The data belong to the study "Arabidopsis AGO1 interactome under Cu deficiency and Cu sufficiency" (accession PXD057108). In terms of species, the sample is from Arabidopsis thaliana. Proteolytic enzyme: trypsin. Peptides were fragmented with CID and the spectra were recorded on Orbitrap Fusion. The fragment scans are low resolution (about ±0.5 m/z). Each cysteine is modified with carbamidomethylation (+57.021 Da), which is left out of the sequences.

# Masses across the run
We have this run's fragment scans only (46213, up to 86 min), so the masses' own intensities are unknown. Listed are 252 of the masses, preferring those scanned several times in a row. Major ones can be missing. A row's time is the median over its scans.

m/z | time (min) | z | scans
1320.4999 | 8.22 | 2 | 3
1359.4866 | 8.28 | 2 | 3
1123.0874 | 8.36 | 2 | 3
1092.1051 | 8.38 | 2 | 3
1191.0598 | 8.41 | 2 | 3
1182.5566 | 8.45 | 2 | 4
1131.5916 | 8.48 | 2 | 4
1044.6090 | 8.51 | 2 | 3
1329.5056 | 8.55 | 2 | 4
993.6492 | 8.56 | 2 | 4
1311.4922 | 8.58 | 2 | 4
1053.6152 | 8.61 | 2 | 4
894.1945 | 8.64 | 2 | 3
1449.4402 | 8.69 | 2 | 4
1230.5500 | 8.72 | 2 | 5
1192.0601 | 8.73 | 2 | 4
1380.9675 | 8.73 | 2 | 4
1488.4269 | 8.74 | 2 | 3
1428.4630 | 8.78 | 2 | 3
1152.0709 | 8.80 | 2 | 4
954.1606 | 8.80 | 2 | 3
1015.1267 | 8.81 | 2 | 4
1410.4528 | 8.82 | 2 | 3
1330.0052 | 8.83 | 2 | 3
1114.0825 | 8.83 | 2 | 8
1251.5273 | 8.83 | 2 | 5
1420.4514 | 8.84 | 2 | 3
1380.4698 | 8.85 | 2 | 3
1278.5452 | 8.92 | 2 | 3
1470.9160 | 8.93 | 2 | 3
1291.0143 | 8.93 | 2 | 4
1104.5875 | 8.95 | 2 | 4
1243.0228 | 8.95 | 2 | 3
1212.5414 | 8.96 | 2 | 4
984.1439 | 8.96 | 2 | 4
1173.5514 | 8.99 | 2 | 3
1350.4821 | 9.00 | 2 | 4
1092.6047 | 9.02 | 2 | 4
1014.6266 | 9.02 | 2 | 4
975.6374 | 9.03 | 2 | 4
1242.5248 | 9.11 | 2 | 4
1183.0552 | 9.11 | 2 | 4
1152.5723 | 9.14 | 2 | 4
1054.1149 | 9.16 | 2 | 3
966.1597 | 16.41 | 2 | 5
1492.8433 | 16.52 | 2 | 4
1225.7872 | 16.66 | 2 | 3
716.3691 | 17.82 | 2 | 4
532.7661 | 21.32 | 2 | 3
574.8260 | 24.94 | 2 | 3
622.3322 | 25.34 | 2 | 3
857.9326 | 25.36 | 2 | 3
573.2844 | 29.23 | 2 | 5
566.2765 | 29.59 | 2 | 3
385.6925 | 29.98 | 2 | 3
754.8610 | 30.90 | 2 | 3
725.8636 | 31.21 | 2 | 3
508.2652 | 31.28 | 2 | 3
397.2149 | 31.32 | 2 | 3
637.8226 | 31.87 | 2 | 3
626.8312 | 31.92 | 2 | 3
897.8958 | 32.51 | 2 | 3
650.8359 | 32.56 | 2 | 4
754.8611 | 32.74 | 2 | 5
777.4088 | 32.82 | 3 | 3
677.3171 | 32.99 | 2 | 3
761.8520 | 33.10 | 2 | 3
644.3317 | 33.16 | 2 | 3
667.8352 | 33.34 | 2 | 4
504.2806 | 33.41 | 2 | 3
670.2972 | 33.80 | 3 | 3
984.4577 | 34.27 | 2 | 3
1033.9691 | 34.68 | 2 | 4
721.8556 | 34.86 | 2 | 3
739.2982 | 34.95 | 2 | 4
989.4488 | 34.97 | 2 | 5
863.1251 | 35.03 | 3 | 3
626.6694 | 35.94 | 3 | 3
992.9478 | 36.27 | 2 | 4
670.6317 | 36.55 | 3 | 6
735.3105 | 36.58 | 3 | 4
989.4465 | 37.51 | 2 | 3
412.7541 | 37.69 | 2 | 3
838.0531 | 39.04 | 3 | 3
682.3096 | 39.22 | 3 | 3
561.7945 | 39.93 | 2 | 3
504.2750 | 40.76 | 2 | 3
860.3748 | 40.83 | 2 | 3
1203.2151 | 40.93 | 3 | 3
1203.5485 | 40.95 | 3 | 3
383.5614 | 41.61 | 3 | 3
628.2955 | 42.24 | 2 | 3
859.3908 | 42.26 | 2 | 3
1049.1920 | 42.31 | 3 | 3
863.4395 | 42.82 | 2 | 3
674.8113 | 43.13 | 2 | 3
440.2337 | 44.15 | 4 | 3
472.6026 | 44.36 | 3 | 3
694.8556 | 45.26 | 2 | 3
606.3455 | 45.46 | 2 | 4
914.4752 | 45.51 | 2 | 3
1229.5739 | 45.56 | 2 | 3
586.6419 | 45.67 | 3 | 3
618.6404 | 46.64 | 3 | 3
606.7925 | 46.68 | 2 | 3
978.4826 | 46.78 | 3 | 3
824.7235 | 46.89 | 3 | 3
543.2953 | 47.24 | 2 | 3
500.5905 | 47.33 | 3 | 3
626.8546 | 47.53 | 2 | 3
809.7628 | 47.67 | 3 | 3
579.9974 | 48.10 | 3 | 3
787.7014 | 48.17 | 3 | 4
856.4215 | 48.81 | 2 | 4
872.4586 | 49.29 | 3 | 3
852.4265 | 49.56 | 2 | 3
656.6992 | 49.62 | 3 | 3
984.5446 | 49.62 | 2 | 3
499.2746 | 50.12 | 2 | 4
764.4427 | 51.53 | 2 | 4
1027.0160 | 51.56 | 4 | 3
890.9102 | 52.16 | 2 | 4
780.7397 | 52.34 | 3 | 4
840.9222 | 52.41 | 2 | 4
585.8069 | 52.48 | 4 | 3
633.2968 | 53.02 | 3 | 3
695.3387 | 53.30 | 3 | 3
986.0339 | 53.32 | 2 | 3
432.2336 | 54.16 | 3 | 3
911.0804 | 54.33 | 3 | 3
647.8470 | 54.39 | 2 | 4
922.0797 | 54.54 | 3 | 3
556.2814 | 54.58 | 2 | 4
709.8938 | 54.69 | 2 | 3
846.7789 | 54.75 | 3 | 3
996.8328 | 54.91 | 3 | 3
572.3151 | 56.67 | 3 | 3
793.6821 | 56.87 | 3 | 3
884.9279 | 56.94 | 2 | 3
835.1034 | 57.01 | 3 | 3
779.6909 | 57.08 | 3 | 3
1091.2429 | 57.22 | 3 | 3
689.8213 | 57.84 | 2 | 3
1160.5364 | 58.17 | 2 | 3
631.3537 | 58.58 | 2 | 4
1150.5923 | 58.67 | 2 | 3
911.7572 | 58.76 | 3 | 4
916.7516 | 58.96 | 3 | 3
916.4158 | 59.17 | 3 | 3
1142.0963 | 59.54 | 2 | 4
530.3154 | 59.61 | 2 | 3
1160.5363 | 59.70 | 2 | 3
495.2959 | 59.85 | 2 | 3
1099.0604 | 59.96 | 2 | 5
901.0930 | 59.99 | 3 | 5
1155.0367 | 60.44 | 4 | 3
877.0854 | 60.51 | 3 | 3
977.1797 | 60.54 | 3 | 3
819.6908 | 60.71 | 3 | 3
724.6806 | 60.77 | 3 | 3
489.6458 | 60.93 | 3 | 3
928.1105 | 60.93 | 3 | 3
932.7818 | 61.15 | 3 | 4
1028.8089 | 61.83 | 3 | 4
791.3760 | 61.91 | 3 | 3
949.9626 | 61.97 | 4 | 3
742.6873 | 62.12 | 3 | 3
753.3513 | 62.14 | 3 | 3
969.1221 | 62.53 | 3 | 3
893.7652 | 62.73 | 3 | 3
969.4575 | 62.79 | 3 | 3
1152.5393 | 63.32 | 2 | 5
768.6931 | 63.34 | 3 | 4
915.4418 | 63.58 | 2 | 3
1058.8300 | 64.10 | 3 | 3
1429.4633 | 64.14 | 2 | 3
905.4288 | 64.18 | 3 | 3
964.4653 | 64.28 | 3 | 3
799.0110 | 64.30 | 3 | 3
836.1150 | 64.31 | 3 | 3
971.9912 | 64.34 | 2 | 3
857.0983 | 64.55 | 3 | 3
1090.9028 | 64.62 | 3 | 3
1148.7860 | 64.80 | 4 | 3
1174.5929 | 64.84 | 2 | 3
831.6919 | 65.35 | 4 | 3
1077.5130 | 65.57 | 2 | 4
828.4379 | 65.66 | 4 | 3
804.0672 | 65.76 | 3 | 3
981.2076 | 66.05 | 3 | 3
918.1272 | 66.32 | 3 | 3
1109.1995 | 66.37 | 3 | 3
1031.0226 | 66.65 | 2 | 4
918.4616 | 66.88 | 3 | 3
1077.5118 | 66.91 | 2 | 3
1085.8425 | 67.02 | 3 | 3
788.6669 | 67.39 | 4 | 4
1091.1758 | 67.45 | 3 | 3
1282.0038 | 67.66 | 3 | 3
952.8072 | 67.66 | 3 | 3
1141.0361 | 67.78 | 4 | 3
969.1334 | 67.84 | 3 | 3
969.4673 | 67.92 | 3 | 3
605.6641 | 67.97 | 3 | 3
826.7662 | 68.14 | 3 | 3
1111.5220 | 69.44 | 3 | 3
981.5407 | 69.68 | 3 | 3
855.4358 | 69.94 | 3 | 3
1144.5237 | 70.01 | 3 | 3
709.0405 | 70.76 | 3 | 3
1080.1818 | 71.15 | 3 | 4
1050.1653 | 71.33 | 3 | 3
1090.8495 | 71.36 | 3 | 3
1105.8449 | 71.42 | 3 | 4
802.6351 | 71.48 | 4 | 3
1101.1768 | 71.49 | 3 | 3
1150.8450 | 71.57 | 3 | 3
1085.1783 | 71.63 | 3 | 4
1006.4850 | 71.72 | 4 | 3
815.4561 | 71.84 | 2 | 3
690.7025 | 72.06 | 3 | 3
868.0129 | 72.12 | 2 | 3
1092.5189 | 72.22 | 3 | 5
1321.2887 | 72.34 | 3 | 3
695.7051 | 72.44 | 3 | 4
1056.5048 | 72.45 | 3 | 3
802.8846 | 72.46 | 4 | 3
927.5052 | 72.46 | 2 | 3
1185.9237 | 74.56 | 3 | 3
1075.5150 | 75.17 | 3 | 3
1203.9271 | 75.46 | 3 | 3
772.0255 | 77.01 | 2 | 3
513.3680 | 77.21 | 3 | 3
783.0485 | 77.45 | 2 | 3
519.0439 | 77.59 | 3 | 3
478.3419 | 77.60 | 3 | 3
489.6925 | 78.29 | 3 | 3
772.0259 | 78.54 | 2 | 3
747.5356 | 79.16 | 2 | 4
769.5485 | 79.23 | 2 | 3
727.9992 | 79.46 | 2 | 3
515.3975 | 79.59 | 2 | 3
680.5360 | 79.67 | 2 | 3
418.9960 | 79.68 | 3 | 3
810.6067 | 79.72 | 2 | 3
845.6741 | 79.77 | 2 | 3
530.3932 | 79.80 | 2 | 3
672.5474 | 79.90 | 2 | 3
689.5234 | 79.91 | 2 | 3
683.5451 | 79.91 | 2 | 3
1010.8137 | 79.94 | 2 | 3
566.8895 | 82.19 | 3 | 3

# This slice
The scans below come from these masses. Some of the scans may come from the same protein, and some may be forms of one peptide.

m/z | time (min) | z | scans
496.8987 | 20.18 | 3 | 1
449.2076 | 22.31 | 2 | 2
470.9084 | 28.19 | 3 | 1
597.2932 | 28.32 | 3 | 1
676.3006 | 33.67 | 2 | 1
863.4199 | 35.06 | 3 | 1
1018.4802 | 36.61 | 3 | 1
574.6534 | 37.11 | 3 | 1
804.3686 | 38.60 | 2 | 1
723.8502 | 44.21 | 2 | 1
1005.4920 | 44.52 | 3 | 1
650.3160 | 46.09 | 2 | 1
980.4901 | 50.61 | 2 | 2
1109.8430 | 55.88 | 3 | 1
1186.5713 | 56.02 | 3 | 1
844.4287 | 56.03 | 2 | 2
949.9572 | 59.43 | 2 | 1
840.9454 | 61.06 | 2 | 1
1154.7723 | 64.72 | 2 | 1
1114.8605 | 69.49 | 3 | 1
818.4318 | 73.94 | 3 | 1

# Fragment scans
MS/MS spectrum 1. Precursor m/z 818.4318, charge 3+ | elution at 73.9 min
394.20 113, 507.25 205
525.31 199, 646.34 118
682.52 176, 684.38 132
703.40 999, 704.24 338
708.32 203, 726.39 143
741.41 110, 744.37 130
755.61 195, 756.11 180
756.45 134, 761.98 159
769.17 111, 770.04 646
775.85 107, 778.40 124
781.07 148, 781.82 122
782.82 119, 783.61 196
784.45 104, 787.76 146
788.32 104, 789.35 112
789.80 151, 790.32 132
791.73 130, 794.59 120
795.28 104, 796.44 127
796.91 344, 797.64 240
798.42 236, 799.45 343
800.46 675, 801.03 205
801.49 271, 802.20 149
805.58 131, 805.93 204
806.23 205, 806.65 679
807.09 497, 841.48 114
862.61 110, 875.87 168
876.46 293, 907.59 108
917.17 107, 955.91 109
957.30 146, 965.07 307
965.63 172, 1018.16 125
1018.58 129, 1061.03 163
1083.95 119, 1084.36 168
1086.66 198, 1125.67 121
What each peak is: 703.40: y7, 770.04: b16 2+, 799.45: y8-NH3, 704.24: y7 isotope, 965.07: y19 2+, 525.31: b6, 1086.66: y11, 684.38: b14 2+, 1018.16: b21 2+, 1125.67: b12, 646.34: y6, 394.20: b5-H2O, 741.41: b15 2+, 907.59: b10
Proposed peptide: GLSGPLPADVAM(ox)ELNGVLGNLNGTK [probable, 90%]
From: SUPPRESSOR-OF-WHITE-APRICOT/SURP RNA-binding domain containing protein 1 (SWAP1, O49570)

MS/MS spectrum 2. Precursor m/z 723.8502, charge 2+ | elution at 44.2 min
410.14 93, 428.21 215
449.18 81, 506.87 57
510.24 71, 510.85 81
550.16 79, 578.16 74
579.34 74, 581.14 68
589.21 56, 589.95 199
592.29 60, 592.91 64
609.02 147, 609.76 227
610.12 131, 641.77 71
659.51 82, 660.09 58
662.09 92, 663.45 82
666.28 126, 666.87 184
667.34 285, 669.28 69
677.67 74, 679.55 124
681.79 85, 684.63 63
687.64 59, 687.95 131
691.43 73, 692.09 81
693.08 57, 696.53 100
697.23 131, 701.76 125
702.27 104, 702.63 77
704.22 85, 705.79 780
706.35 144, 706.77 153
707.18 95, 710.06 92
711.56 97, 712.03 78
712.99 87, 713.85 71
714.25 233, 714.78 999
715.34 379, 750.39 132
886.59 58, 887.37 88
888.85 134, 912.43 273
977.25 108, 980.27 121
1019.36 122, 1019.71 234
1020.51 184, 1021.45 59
What each peak is: 714.78: precursor-H2O 2+, 1019.71: y10, 428.21: b4, 1020.51: y10 isotope, 750.39: y7, 697.23: b7, 410.14: b4-H2O, 663.45: y6, 449.18: y4, 579.34: b6-NH3, 578.16: b6-H2O, 510.24: y10 2+
Proposed peptide: (pyro)-QTNTPATSTINMGK [probable, 90%]
From: Clathrin interactor EPSIN 2 (EPSIN2, Q67YI9)

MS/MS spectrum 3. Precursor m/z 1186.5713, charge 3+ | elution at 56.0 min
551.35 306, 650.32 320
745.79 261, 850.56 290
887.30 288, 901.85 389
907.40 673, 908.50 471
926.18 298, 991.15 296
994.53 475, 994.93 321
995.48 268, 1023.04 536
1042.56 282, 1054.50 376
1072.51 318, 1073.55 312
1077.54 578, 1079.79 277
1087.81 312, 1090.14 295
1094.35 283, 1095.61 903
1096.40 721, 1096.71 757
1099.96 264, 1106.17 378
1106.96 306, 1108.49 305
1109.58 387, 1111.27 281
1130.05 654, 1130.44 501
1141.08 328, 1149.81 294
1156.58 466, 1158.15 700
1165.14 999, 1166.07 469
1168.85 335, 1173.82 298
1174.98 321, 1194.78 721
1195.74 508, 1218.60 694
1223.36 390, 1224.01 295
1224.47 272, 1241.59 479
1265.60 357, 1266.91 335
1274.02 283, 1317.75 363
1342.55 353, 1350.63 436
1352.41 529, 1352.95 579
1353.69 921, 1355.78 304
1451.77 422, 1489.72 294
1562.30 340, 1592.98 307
What each peak is: 1095.61: y11, 1194.78: y12, 907.40: y9, 1352.95: y14, 1077.54: b12, 1195.74: y12 isotope, 1241.59: y25 2+, 994.53: y10, 908.50: y9 isotope, 1350.63: y27 2+, 1451.77: y15, 1265.60: y13, 650.32: y6, 551.35: y5, 1173.82: b25-H2O 2+, 850.56: y8, 1274.02: b27-H2O 2+ or b27-NH3 2+
Proposed peptide: TSGGNGGQSIAFSNKQDLADASVSAVTSGSIVDSSSR [probable, 90%]
From: Protein TIME FOR COFFEE (TIC, Q94KE2)

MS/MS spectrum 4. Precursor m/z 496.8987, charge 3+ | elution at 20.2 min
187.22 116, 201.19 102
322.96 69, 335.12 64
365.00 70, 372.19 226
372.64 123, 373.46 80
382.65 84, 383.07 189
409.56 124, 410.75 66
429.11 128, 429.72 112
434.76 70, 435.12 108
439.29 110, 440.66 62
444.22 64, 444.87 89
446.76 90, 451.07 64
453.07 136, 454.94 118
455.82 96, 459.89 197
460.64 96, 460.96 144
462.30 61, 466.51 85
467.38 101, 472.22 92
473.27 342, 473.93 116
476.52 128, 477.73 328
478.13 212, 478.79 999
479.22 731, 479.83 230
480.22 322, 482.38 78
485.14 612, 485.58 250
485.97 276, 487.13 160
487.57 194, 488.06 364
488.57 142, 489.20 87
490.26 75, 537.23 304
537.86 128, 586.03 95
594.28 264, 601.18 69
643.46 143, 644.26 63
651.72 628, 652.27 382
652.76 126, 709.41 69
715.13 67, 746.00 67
What each peak is: 651.72: y12 2+, 473.27: y4, 537.23: y10 2+ or b11 2+, 372.19: y7 2+, 187.22: b2, 429.72: y8 2+, 709.41: y13 2+
Proposed peptide: ADDNSQDGRGGLQR [secure, 99%]
From: Clathrin interactor EPSIN 2 (EPSIN2, Q67YI9)

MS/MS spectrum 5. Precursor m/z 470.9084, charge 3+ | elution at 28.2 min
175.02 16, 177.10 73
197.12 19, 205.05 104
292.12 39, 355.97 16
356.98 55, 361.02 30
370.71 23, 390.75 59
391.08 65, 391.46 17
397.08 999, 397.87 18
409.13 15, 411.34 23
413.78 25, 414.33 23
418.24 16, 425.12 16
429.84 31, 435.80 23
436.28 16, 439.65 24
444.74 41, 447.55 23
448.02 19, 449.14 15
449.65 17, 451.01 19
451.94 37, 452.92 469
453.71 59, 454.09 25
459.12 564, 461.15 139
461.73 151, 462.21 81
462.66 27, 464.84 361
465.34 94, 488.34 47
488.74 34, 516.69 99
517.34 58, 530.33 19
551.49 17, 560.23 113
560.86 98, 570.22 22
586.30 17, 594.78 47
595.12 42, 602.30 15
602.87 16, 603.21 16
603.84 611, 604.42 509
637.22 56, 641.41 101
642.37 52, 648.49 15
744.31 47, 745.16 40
What each peak is: 397.08: b9 2+, 603.84: y13 2+, 464.84: precursor-H2O 3+, 560.23: y12 2+, 205.05: b2, 516.69: y11 2+, 177.10: a2, 444.74: y9 2+, 292.12: b3
Proposed peptide: GFSSGSAVVSGGSRR [probable, 95%]
From: Keratin, type II cytoskeletal 2 epidermal (KRT2, P35908, Homo sapiens) (or a close relative), a common contaminant

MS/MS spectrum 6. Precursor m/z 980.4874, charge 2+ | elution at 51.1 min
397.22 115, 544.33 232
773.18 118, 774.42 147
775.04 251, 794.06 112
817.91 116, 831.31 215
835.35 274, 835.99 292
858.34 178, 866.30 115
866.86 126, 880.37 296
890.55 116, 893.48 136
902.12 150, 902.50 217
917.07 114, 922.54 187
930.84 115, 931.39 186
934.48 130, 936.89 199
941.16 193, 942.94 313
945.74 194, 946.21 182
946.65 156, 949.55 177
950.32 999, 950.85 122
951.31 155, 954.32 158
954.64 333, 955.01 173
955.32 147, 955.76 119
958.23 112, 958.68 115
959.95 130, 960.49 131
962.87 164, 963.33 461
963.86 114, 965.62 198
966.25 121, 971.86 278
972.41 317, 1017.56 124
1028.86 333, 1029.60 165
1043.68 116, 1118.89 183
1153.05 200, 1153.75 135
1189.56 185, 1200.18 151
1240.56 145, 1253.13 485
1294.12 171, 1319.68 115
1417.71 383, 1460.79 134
What each peak is: 972.41: precursor-NH3 2+, 971.86: precursor-H2O 2+, 544.33: y4, 902.50: y7, 1189.56: y10, 774.42: y14 2+, 1460.79: y13, 1017.56: y8, 397.22: y3
Proposed peptide: VTVISGLTGDDRSDFSYK [probable, 90%]
From: F14L17.11 protein (F14L17.11, Q9M9S8)

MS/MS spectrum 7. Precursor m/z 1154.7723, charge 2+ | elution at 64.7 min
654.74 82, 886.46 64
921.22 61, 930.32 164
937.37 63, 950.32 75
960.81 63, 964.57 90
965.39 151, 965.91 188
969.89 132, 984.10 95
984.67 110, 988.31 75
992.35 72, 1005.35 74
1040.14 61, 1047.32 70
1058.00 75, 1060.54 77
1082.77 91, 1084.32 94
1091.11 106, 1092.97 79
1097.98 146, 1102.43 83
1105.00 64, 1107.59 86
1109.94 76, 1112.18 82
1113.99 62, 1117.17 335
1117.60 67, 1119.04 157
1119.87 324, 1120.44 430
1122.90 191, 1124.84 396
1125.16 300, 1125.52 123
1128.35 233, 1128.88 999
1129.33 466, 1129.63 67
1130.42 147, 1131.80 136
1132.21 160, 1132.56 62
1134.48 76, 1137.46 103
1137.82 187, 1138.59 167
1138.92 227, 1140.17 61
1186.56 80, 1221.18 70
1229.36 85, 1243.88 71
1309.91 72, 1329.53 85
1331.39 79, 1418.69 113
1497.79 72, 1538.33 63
What each peak is: no ion series assigned
Proposed peptide: unassigned

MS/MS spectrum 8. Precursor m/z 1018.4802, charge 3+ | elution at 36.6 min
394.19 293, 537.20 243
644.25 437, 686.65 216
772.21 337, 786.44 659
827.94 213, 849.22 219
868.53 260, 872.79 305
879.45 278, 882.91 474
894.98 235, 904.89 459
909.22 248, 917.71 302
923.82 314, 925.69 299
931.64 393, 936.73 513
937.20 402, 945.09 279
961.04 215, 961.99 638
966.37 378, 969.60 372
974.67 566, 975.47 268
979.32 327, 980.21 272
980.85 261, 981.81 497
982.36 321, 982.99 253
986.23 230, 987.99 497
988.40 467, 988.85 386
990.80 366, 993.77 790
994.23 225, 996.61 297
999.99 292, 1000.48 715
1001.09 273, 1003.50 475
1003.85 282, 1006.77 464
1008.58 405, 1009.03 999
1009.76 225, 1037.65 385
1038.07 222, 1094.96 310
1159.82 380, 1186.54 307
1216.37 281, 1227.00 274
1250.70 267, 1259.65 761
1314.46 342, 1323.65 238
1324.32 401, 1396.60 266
What each peak is: 786.44: y6, 1008.58: y20 2+, 772.21: y15 2+, 1094.96: y22 2+, 1186.54: y10, 872.79: y17 2+, 925.69: b20-H2O 2+, 537.20: b5, 849.22: b8-NH3, 961.04: b21-H2O 2+
Proposed peptide: MNYGASLEDGKSGSIGGAATANNTPEEQRK [probable, 90%]
From: Protein TIME FOR COFFEE (TIC, Q94KE2)

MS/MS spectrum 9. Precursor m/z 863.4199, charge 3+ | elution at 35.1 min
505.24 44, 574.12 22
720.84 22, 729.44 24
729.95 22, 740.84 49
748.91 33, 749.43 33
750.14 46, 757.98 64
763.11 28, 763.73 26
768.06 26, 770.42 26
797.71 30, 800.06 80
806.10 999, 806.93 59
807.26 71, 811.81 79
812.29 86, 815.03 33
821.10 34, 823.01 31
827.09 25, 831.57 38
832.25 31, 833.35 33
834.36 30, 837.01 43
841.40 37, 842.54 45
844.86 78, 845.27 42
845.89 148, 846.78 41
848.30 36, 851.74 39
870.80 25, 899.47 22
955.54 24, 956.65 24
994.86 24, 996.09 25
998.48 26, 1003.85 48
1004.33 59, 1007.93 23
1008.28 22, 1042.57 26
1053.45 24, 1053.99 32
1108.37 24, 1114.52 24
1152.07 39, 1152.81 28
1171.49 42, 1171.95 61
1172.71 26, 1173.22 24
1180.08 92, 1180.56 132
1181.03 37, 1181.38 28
What each peak is: 1180.08: y24 2+, 812.29: a9
Proposed peptide: TKGPVVSNGSGFPDHNMTTSPAGTTK [probable, 90%]
From: Protein TIME FOR COFFEE (TIC, Q94KE2)

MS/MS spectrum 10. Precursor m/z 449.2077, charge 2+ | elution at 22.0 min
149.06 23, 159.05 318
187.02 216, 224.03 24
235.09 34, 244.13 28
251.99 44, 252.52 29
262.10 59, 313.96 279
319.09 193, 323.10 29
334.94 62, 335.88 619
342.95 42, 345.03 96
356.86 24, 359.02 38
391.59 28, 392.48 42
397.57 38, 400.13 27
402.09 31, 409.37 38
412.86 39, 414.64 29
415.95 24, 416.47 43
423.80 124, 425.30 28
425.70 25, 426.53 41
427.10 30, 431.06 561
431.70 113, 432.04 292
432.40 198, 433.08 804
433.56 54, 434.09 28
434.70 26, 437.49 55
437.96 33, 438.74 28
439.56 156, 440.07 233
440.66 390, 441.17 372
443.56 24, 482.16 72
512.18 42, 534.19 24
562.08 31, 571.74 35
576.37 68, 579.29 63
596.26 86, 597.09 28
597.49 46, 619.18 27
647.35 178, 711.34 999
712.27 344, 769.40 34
What each peak is: 711.34: y6, 441.17: precursor-NH3 2+, 712.27: y6 isotope, 159.05: a2, 440.07: precursor-H2O 2+, 187.02: b2, 319.09: y3, 596.26: y5, 482.16: y4, 262.10: y2, 562.08: b5-NH3, 244.13: y2-H2O, 597.09: y5 isotope, 619.18: b6-NH3
Proposed peptide: SVDNYGSR [secure, 98%]
From: Clathrin interactor EPSIN 2 (EPSIN2, Q67YI9)

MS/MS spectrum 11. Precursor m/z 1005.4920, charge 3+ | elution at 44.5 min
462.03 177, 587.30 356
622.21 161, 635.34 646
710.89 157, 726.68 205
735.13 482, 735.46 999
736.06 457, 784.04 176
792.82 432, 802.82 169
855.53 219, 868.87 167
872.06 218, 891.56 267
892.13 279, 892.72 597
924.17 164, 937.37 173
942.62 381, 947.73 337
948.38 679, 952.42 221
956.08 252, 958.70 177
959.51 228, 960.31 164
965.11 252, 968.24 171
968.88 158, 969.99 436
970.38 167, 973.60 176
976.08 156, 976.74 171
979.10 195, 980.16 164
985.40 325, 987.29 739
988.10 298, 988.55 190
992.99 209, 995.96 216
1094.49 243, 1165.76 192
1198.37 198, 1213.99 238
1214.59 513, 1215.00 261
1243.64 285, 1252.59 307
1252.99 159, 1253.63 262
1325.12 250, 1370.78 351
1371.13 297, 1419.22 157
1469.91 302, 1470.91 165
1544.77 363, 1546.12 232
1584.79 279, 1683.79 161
What each peak is: 735.46: y14 2+, 635.34: y6, 1214.59: y23 2+, 792.82: y15 2+, 1544.77: b15, 587.30: b6, 1243.64: y12, 1584.79: y15, 956.08: b19-H2O 2+, 965.11: b19 2+, 1165.76: y22 2+, 784.04: y15-H2O 2+, 1683.79: y16
Proposed peptide: KGGACIPPPPNLQVDPETGTYADGSTDKK at M+1 [probable, 85%]; or none of these [outside chance, 15%]
From: SUPPRESSOR-OF-WHITE-APRICOT/SURP RNA-binding domain containing protein 1 (SWAP1, O49570)

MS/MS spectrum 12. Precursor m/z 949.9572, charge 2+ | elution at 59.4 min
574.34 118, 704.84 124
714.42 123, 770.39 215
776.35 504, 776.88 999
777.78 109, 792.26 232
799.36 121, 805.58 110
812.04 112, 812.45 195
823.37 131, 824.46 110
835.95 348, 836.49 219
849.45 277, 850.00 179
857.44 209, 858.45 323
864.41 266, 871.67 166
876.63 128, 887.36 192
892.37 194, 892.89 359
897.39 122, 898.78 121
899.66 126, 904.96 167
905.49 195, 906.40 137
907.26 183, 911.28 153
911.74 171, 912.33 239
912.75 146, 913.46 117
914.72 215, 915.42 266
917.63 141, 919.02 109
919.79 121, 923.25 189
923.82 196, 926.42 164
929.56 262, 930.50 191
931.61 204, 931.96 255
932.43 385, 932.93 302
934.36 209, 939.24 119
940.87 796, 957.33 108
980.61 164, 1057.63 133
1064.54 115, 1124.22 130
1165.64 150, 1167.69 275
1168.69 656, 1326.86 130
What each peak is: 940.87: precursor-H2O 2+, 835.95: y14 2+, 864.41: y7, 1165.64: y10, 1064.54: y9
Proposed peptide: EVFDQDTISSLEKEMK [probable, 90%]
From: SUPPRESSOR-OF-WHITE-APRICOT/SURP RNA-binding domain containing protein 1 (SWAP1, O49570)

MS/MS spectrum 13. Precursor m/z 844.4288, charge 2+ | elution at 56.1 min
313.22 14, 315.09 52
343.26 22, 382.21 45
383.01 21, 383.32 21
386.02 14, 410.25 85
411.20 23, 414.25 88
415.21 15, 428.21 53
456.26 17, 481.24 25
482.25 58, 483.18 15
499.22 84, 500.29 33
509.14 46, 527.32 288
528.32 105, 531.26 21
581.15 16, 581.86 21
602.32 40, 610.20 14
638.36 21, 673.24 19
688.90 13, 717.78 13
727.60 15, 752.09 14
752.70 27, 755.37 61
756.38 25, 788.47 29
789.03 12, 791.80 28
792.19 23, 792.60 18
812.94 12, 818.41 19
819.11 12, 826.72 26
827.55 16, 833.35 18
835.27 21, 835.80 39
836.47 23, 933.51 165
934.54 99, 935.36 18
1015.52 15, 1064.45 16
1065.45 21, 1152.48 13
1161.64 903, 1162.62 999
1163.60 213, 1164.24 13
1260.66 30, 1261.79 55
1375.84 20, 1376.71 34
What each peak is: 1161.64: y10, 527.32: b6, 933.51: y8, 528.32: b6 isotope, 934.54: y8 isotope, 410.25: b5-H2O, 499.22: a6, 755.37: b8, 428.21: b5, 509.14: b6-H2O, 602.32: y5, 1260.66: y11, 756.38: b8 isotope, 836.47: y7, 531.26: y4, 1015.52: b10
Proposed peptide: IAGADVPMPYAANLER [secure, 99%]
From: Pyruvate dehydrogenase E1 component subunit beta-1, mitochondrial (PDH2, Q38799)

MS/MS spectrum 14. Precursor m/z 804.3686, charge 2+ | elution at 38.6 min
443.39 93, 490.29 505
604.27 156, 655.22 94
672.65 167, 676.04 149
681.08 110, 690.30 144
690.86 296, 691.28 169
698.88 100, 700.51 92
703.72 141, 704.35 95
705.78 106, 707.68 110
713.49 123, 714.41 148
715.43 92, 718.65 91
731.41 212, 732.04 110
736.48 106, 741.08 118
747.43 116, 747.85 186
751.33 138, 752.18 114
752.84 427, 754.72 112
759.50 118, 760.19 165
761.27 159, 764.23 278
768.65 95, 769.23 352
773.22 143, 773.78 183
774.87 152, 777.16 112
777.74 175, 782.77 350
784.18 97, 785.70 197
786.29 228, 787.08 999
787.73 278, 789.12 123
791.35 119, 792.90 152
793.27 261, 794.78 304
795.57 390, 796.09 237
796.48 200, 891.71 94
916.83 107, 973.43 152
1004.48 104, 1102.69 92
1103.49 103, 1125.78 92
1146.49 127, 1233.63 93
What each peak is: 795.57: precursor-H2O 2+, 973.43: y9, 714.41: y7, 747.43: y13 2+, 777.16: b7-H2O, 443.39: y4, 1233.63: y11, 1102.69: y10
Proposed peptide: GGEMMECVAAEAKPK [probable, 90%]
From: Protein TIME FOR COFFEE (TIC, Q94KE2)

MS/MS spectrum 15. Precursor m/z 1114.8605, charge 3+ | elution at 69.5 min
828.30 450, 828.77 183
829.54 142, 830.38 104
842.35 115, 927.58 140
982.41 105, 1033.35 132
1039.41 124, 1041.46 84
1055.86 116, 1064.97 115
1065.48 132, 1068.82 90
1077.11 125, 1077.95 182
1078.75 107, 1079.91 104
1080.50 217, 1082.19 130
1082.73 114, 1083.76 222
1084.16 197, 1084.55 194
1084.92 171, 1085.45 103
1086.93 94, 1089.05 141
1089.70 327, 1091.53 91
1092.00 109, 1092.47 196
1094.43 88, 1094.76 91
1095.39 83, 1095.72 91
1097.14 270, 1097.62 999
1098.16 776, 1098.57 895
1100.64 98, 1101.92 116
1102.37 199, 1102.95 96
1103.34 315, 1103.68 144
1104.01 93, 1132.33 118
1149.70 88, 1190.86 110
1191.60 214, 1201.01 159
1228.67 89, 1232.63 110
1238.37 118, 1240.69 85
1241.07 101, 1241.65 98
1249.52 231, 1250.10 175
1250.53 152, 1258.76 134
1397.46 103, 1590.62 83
What each peak is: no ion series assigned
Proposed peptide: none found

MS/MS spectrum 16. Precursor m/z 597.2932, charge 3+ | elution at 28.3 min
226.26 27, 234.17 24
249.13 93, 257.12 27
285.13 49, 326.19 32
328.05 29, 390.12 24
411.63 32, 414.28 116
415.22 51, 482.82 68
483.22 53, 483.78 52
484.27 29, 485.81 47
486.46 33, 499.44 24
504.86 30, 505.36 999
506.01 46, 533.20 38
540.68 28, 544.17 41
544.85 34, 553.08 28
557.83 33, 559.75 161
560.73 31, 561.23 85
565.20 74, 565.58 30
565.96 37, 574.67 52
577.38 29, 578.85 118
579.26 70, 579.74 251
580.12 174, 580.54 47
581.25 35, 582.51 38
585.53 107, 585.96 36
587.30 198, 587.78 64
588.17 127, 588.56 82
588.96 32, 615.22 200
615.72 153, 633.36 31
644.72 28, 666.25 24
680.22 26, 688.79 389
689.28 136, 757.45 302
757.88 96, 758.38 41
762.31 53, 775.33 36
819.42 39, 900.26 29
What each peak is: 505.36: y12 3+, 688.79: y11 2+, 757.45: y12 2+, 579.74: b9 2+, 559.75: y13 3+, 615.72: y10 2+, 414.28: b3, 249.13: a2, 561.23: b4, 762.31: y6, 633.36: y5, 390.12: y3
Proposed peptide: IYHFPQNKEENQSR [secure, 99%]
From: SUPPRESSOR-OF-WHITE-APRICOT/SURP RNA-binding domain containing protein 1 (SWAP1, O49570)

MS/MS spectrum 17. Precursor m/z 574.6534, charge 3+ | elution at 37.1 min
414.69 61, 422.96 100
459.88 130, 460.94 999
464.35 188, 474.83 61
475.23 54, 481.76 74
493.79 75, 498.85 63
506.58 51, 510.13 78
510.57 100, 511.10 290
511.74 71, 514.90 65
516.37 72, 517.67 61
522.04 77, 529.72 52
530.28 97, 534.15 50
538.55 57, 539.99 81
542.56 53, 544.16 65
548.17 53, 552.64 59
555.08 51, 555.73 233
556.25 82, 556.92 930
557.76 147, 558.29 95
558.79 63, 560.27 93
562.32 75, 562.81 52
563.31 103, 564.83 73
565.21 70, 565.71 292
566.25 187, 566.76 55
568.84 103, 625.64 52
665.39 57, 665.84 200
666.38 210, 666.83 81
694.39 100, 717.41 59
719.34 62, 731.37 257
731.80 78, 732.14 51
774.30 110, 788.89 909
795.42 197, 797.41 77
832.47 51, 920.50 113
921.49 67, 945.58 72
What each peak is: 788.89: b14 2+, 795.42: y7, 464.35: b8 2+ or y4-H2O, 568.84: precursor-H2O 3+, 694.39: y6
Proposed peptide: IEREGKDVTIVTFSK [probable, 90%]
From: Pyruvate dehydrogenase E1 component subunit beta-1, mitochondrial (PDH2, Q38799)

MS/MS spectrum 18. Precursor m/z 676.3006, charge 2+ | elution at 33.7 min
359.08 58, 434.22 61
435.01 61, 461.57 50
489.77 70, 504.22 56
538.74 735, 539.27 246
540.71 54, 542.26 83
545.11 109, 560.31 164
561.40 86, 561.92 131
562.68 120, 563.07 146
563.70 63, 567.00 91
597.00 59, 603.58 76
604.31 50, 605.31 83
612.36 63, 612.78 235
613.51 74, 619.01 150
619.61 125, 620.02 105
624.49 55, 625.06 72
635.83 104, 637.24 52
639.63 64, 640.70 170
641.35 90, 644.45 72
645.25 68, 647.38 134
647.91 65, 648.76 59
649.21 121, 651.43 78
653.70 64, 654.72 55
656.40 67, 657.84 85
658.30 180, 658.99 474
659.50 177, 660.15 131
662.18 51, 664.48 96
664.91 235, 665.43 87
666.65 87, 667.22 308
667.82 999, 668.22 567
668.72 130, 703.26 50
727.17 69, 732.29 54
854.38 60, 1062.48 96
What each peak is: no ion series assigned
Proposed peptide: no peptide assigned

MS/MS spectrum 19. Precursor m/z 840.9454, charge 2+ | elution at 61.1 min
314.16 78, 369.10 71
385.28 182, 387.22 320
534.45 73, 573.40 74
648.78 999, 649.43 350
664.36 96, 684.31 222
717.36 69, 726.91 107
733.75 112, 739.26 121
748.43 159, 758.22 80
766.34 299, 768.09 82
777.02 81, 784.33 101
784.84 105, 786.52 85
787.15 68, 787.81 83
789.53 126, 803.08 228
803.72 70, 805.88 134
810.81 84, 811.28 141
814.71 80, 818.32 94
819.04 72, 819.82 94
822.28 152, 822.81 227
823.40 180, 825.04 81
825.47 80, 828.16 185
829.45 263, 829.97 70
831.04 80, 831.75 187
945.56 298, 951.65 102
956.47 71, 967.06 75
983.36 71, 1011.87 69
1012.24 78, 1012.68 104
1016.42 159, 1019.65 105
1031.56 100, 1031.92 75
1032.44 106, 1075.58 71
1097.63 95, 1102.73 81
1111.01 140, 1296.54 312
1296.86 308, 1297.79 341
What each peak is: no ion series assigned
Proposed peptide: unknown

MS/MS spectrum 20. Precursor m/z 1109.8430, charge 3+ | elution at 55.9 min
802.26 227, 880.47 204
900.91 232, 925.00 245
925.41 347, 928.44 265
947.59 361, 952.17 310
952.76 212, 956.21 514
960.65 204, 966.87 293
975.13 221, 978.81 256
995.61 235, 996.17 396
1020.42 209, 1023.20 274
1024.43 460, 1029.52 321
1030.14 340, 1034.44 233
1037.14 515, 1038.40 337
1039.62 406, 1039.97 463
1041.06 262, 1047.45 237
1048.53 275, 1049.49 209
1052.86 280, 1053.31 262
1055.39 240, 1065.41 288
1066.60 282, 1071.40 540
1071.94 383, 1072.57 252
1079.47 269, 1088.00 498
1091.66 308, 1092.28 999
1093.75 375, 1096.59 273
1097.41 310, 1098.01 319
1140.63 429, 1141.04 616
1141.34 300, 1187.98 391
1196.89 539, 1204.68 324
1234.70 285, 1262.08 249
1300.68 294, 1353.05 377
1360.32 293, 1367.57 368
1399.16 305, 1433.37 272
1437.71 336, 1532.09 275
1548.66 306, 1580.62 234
What each peak is: 1141.04: y23 2+, 1196.89: b23 2+, 925.41: y19 2+, 1038.40: y21 2+, 1204.68: y24 2+, 1079.47: y11, 1047.45: b9
Proposed peptide: EAENSDCLQGFQVCHSLGGGTGSGM(ox)GTLLISK at M+1 [uncertain, 55%]; or none of these [uncertain, 45%]
From: Tubulin beta-4 chain (TUBB4, P24636), if the peptide is right

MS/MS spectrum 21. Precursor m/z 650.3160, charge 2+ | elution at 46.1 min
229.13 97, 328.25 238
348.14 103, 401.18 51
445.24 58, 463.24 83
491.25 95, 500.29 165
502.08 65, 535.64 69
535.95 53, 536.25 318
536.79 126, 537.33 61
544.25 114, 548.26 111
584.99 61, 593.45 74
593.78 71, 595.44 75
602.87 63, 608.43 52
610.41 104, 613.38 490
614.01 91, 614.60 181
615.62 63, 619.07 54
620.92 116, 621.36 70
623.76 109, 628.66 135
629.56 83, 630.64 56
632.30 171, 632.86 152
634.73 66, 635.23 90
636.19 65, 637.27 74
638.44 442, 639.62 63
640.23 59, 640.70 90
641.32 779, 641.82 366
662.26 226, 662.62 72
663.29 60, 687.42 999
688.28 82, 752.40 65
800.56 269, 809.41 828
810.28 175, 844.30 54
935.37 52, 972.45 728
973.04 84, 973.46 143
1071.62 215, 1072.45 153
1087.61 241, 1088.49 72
What each peak is: 809.41: y8, 641.32: precursor-H2O 2+, 972.45: y9, 638.44: b5, 536.25: y10 2+, 328.25: b3, 662.26: y7, 1071.62: y10, 810.28: y8 isotope, 1072.45: y10 isotope, 548.26: y6, 610.41: a5, 348.14: y4, 229.13: b2, 491.25: b4, 463.24: a4, 593.78: y11 2+, 621.36: b5-NH3, 752.40: b6, 639.62: b5 isotope, 935.37: b8-NH3, 401.18: y5-H2O
Proposed peptide: IDVYFNEASGGK [secure, 99%]
From: Tubulin beta-4 chain (TUBB4, P24636)

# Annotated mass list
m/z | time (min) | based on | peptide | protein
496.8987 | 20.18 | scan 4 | ADDNSQDGRGGLQR | EPSIN2
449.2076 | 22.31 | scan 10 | SVDNYGSR | EPSIN2
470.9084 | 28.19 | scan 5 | GFSSGSAVVSGGSRR | KRT2 of Homo sapiens (or a close relative), a contaminant
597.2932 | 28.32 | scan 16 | IYHFPQNKEENQSR | SWAP1
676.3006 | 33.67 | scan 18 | not assigned | -
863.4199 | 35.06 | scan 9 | TKGPVVSNGSGFPDHNMTTSPAGTTK | TIC
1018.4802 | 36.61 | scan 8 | MNYGASLEDGKSGSIGGAATANNTPEEQRK | TIC
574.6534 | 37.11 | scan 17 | IEREGKDVTIVTFSK | PDH2
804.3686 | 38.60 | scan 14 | GGEMMECVAAEAKPK | TIC
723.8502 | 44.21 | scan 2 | (pyro)-QTNTPATSTINMGK | EPSIN2
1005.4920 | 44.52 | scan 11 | KGGACIPPPPNLQVDPETGTYADGSTDKK at M+1 | SWAP1
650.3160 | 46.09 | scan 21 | IDVYFNEASGGK | TUBB4
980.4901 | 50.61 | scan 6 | VTVISGLTGDDRSDFSYK | F14L17.11
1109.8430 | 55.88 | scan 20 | EAENSDCLQGFQVCHSLGGGTGSGM(ox)GTLLISK at M+1 (uncertain) | TUBB4, if the peptide is right
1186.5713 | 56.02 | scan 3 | TSGGNGGQSIAFSNKQDLADASVSAVTSGSIVDSSSR | TIC
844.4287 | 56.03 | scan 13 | IAGADVPMPYAANLER | PDH2
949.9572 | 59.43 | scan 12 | EVFDQDTISSLEKEMK | SWAP1
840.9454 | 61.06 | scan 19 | not assigned | -
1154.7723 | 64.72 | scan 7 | not assigned | -
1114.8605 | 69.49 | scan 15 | not assigned | -
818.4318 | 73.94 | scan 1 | GLSGPLPADVAM(ox)ELNGVLGNLNGTK | SWAP1

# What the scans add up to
- Scans 1, 11, 12 and 16: 4 peptides of SUPPRESSOR-OF-WHITE-APRICOT/SURP RNA-binding domain containing protein 1 (SWAP1, O49570). These scans cover residues 262-286, 365-378, 390-405 and 576-604 of its 650 residues.
- Scans 2, 4 and 10: 3 peptides of Clathrin interactor EPSIN 2 (EPSIN2, Q67YI9). These scans cover residues 236-243, 266-279 and 759-772 of its 895 residues.
- Scans 3, 8, 9 and 14: 4 peptides of Protein TIME FOR COFFEE (TIC, Q94KE2). These scans cover residues 505-519, 1082-1111, 1120-1156 and 1219-1244 of its 1550 residues.
- Scans 13 and 17: 2 peptides of Pyruvate dehydrogenase E1 component subunit beta-1, mitochondrial (PDH2, Q38799). These scans cover residues 233-247 and 327-342 of its 363 residues.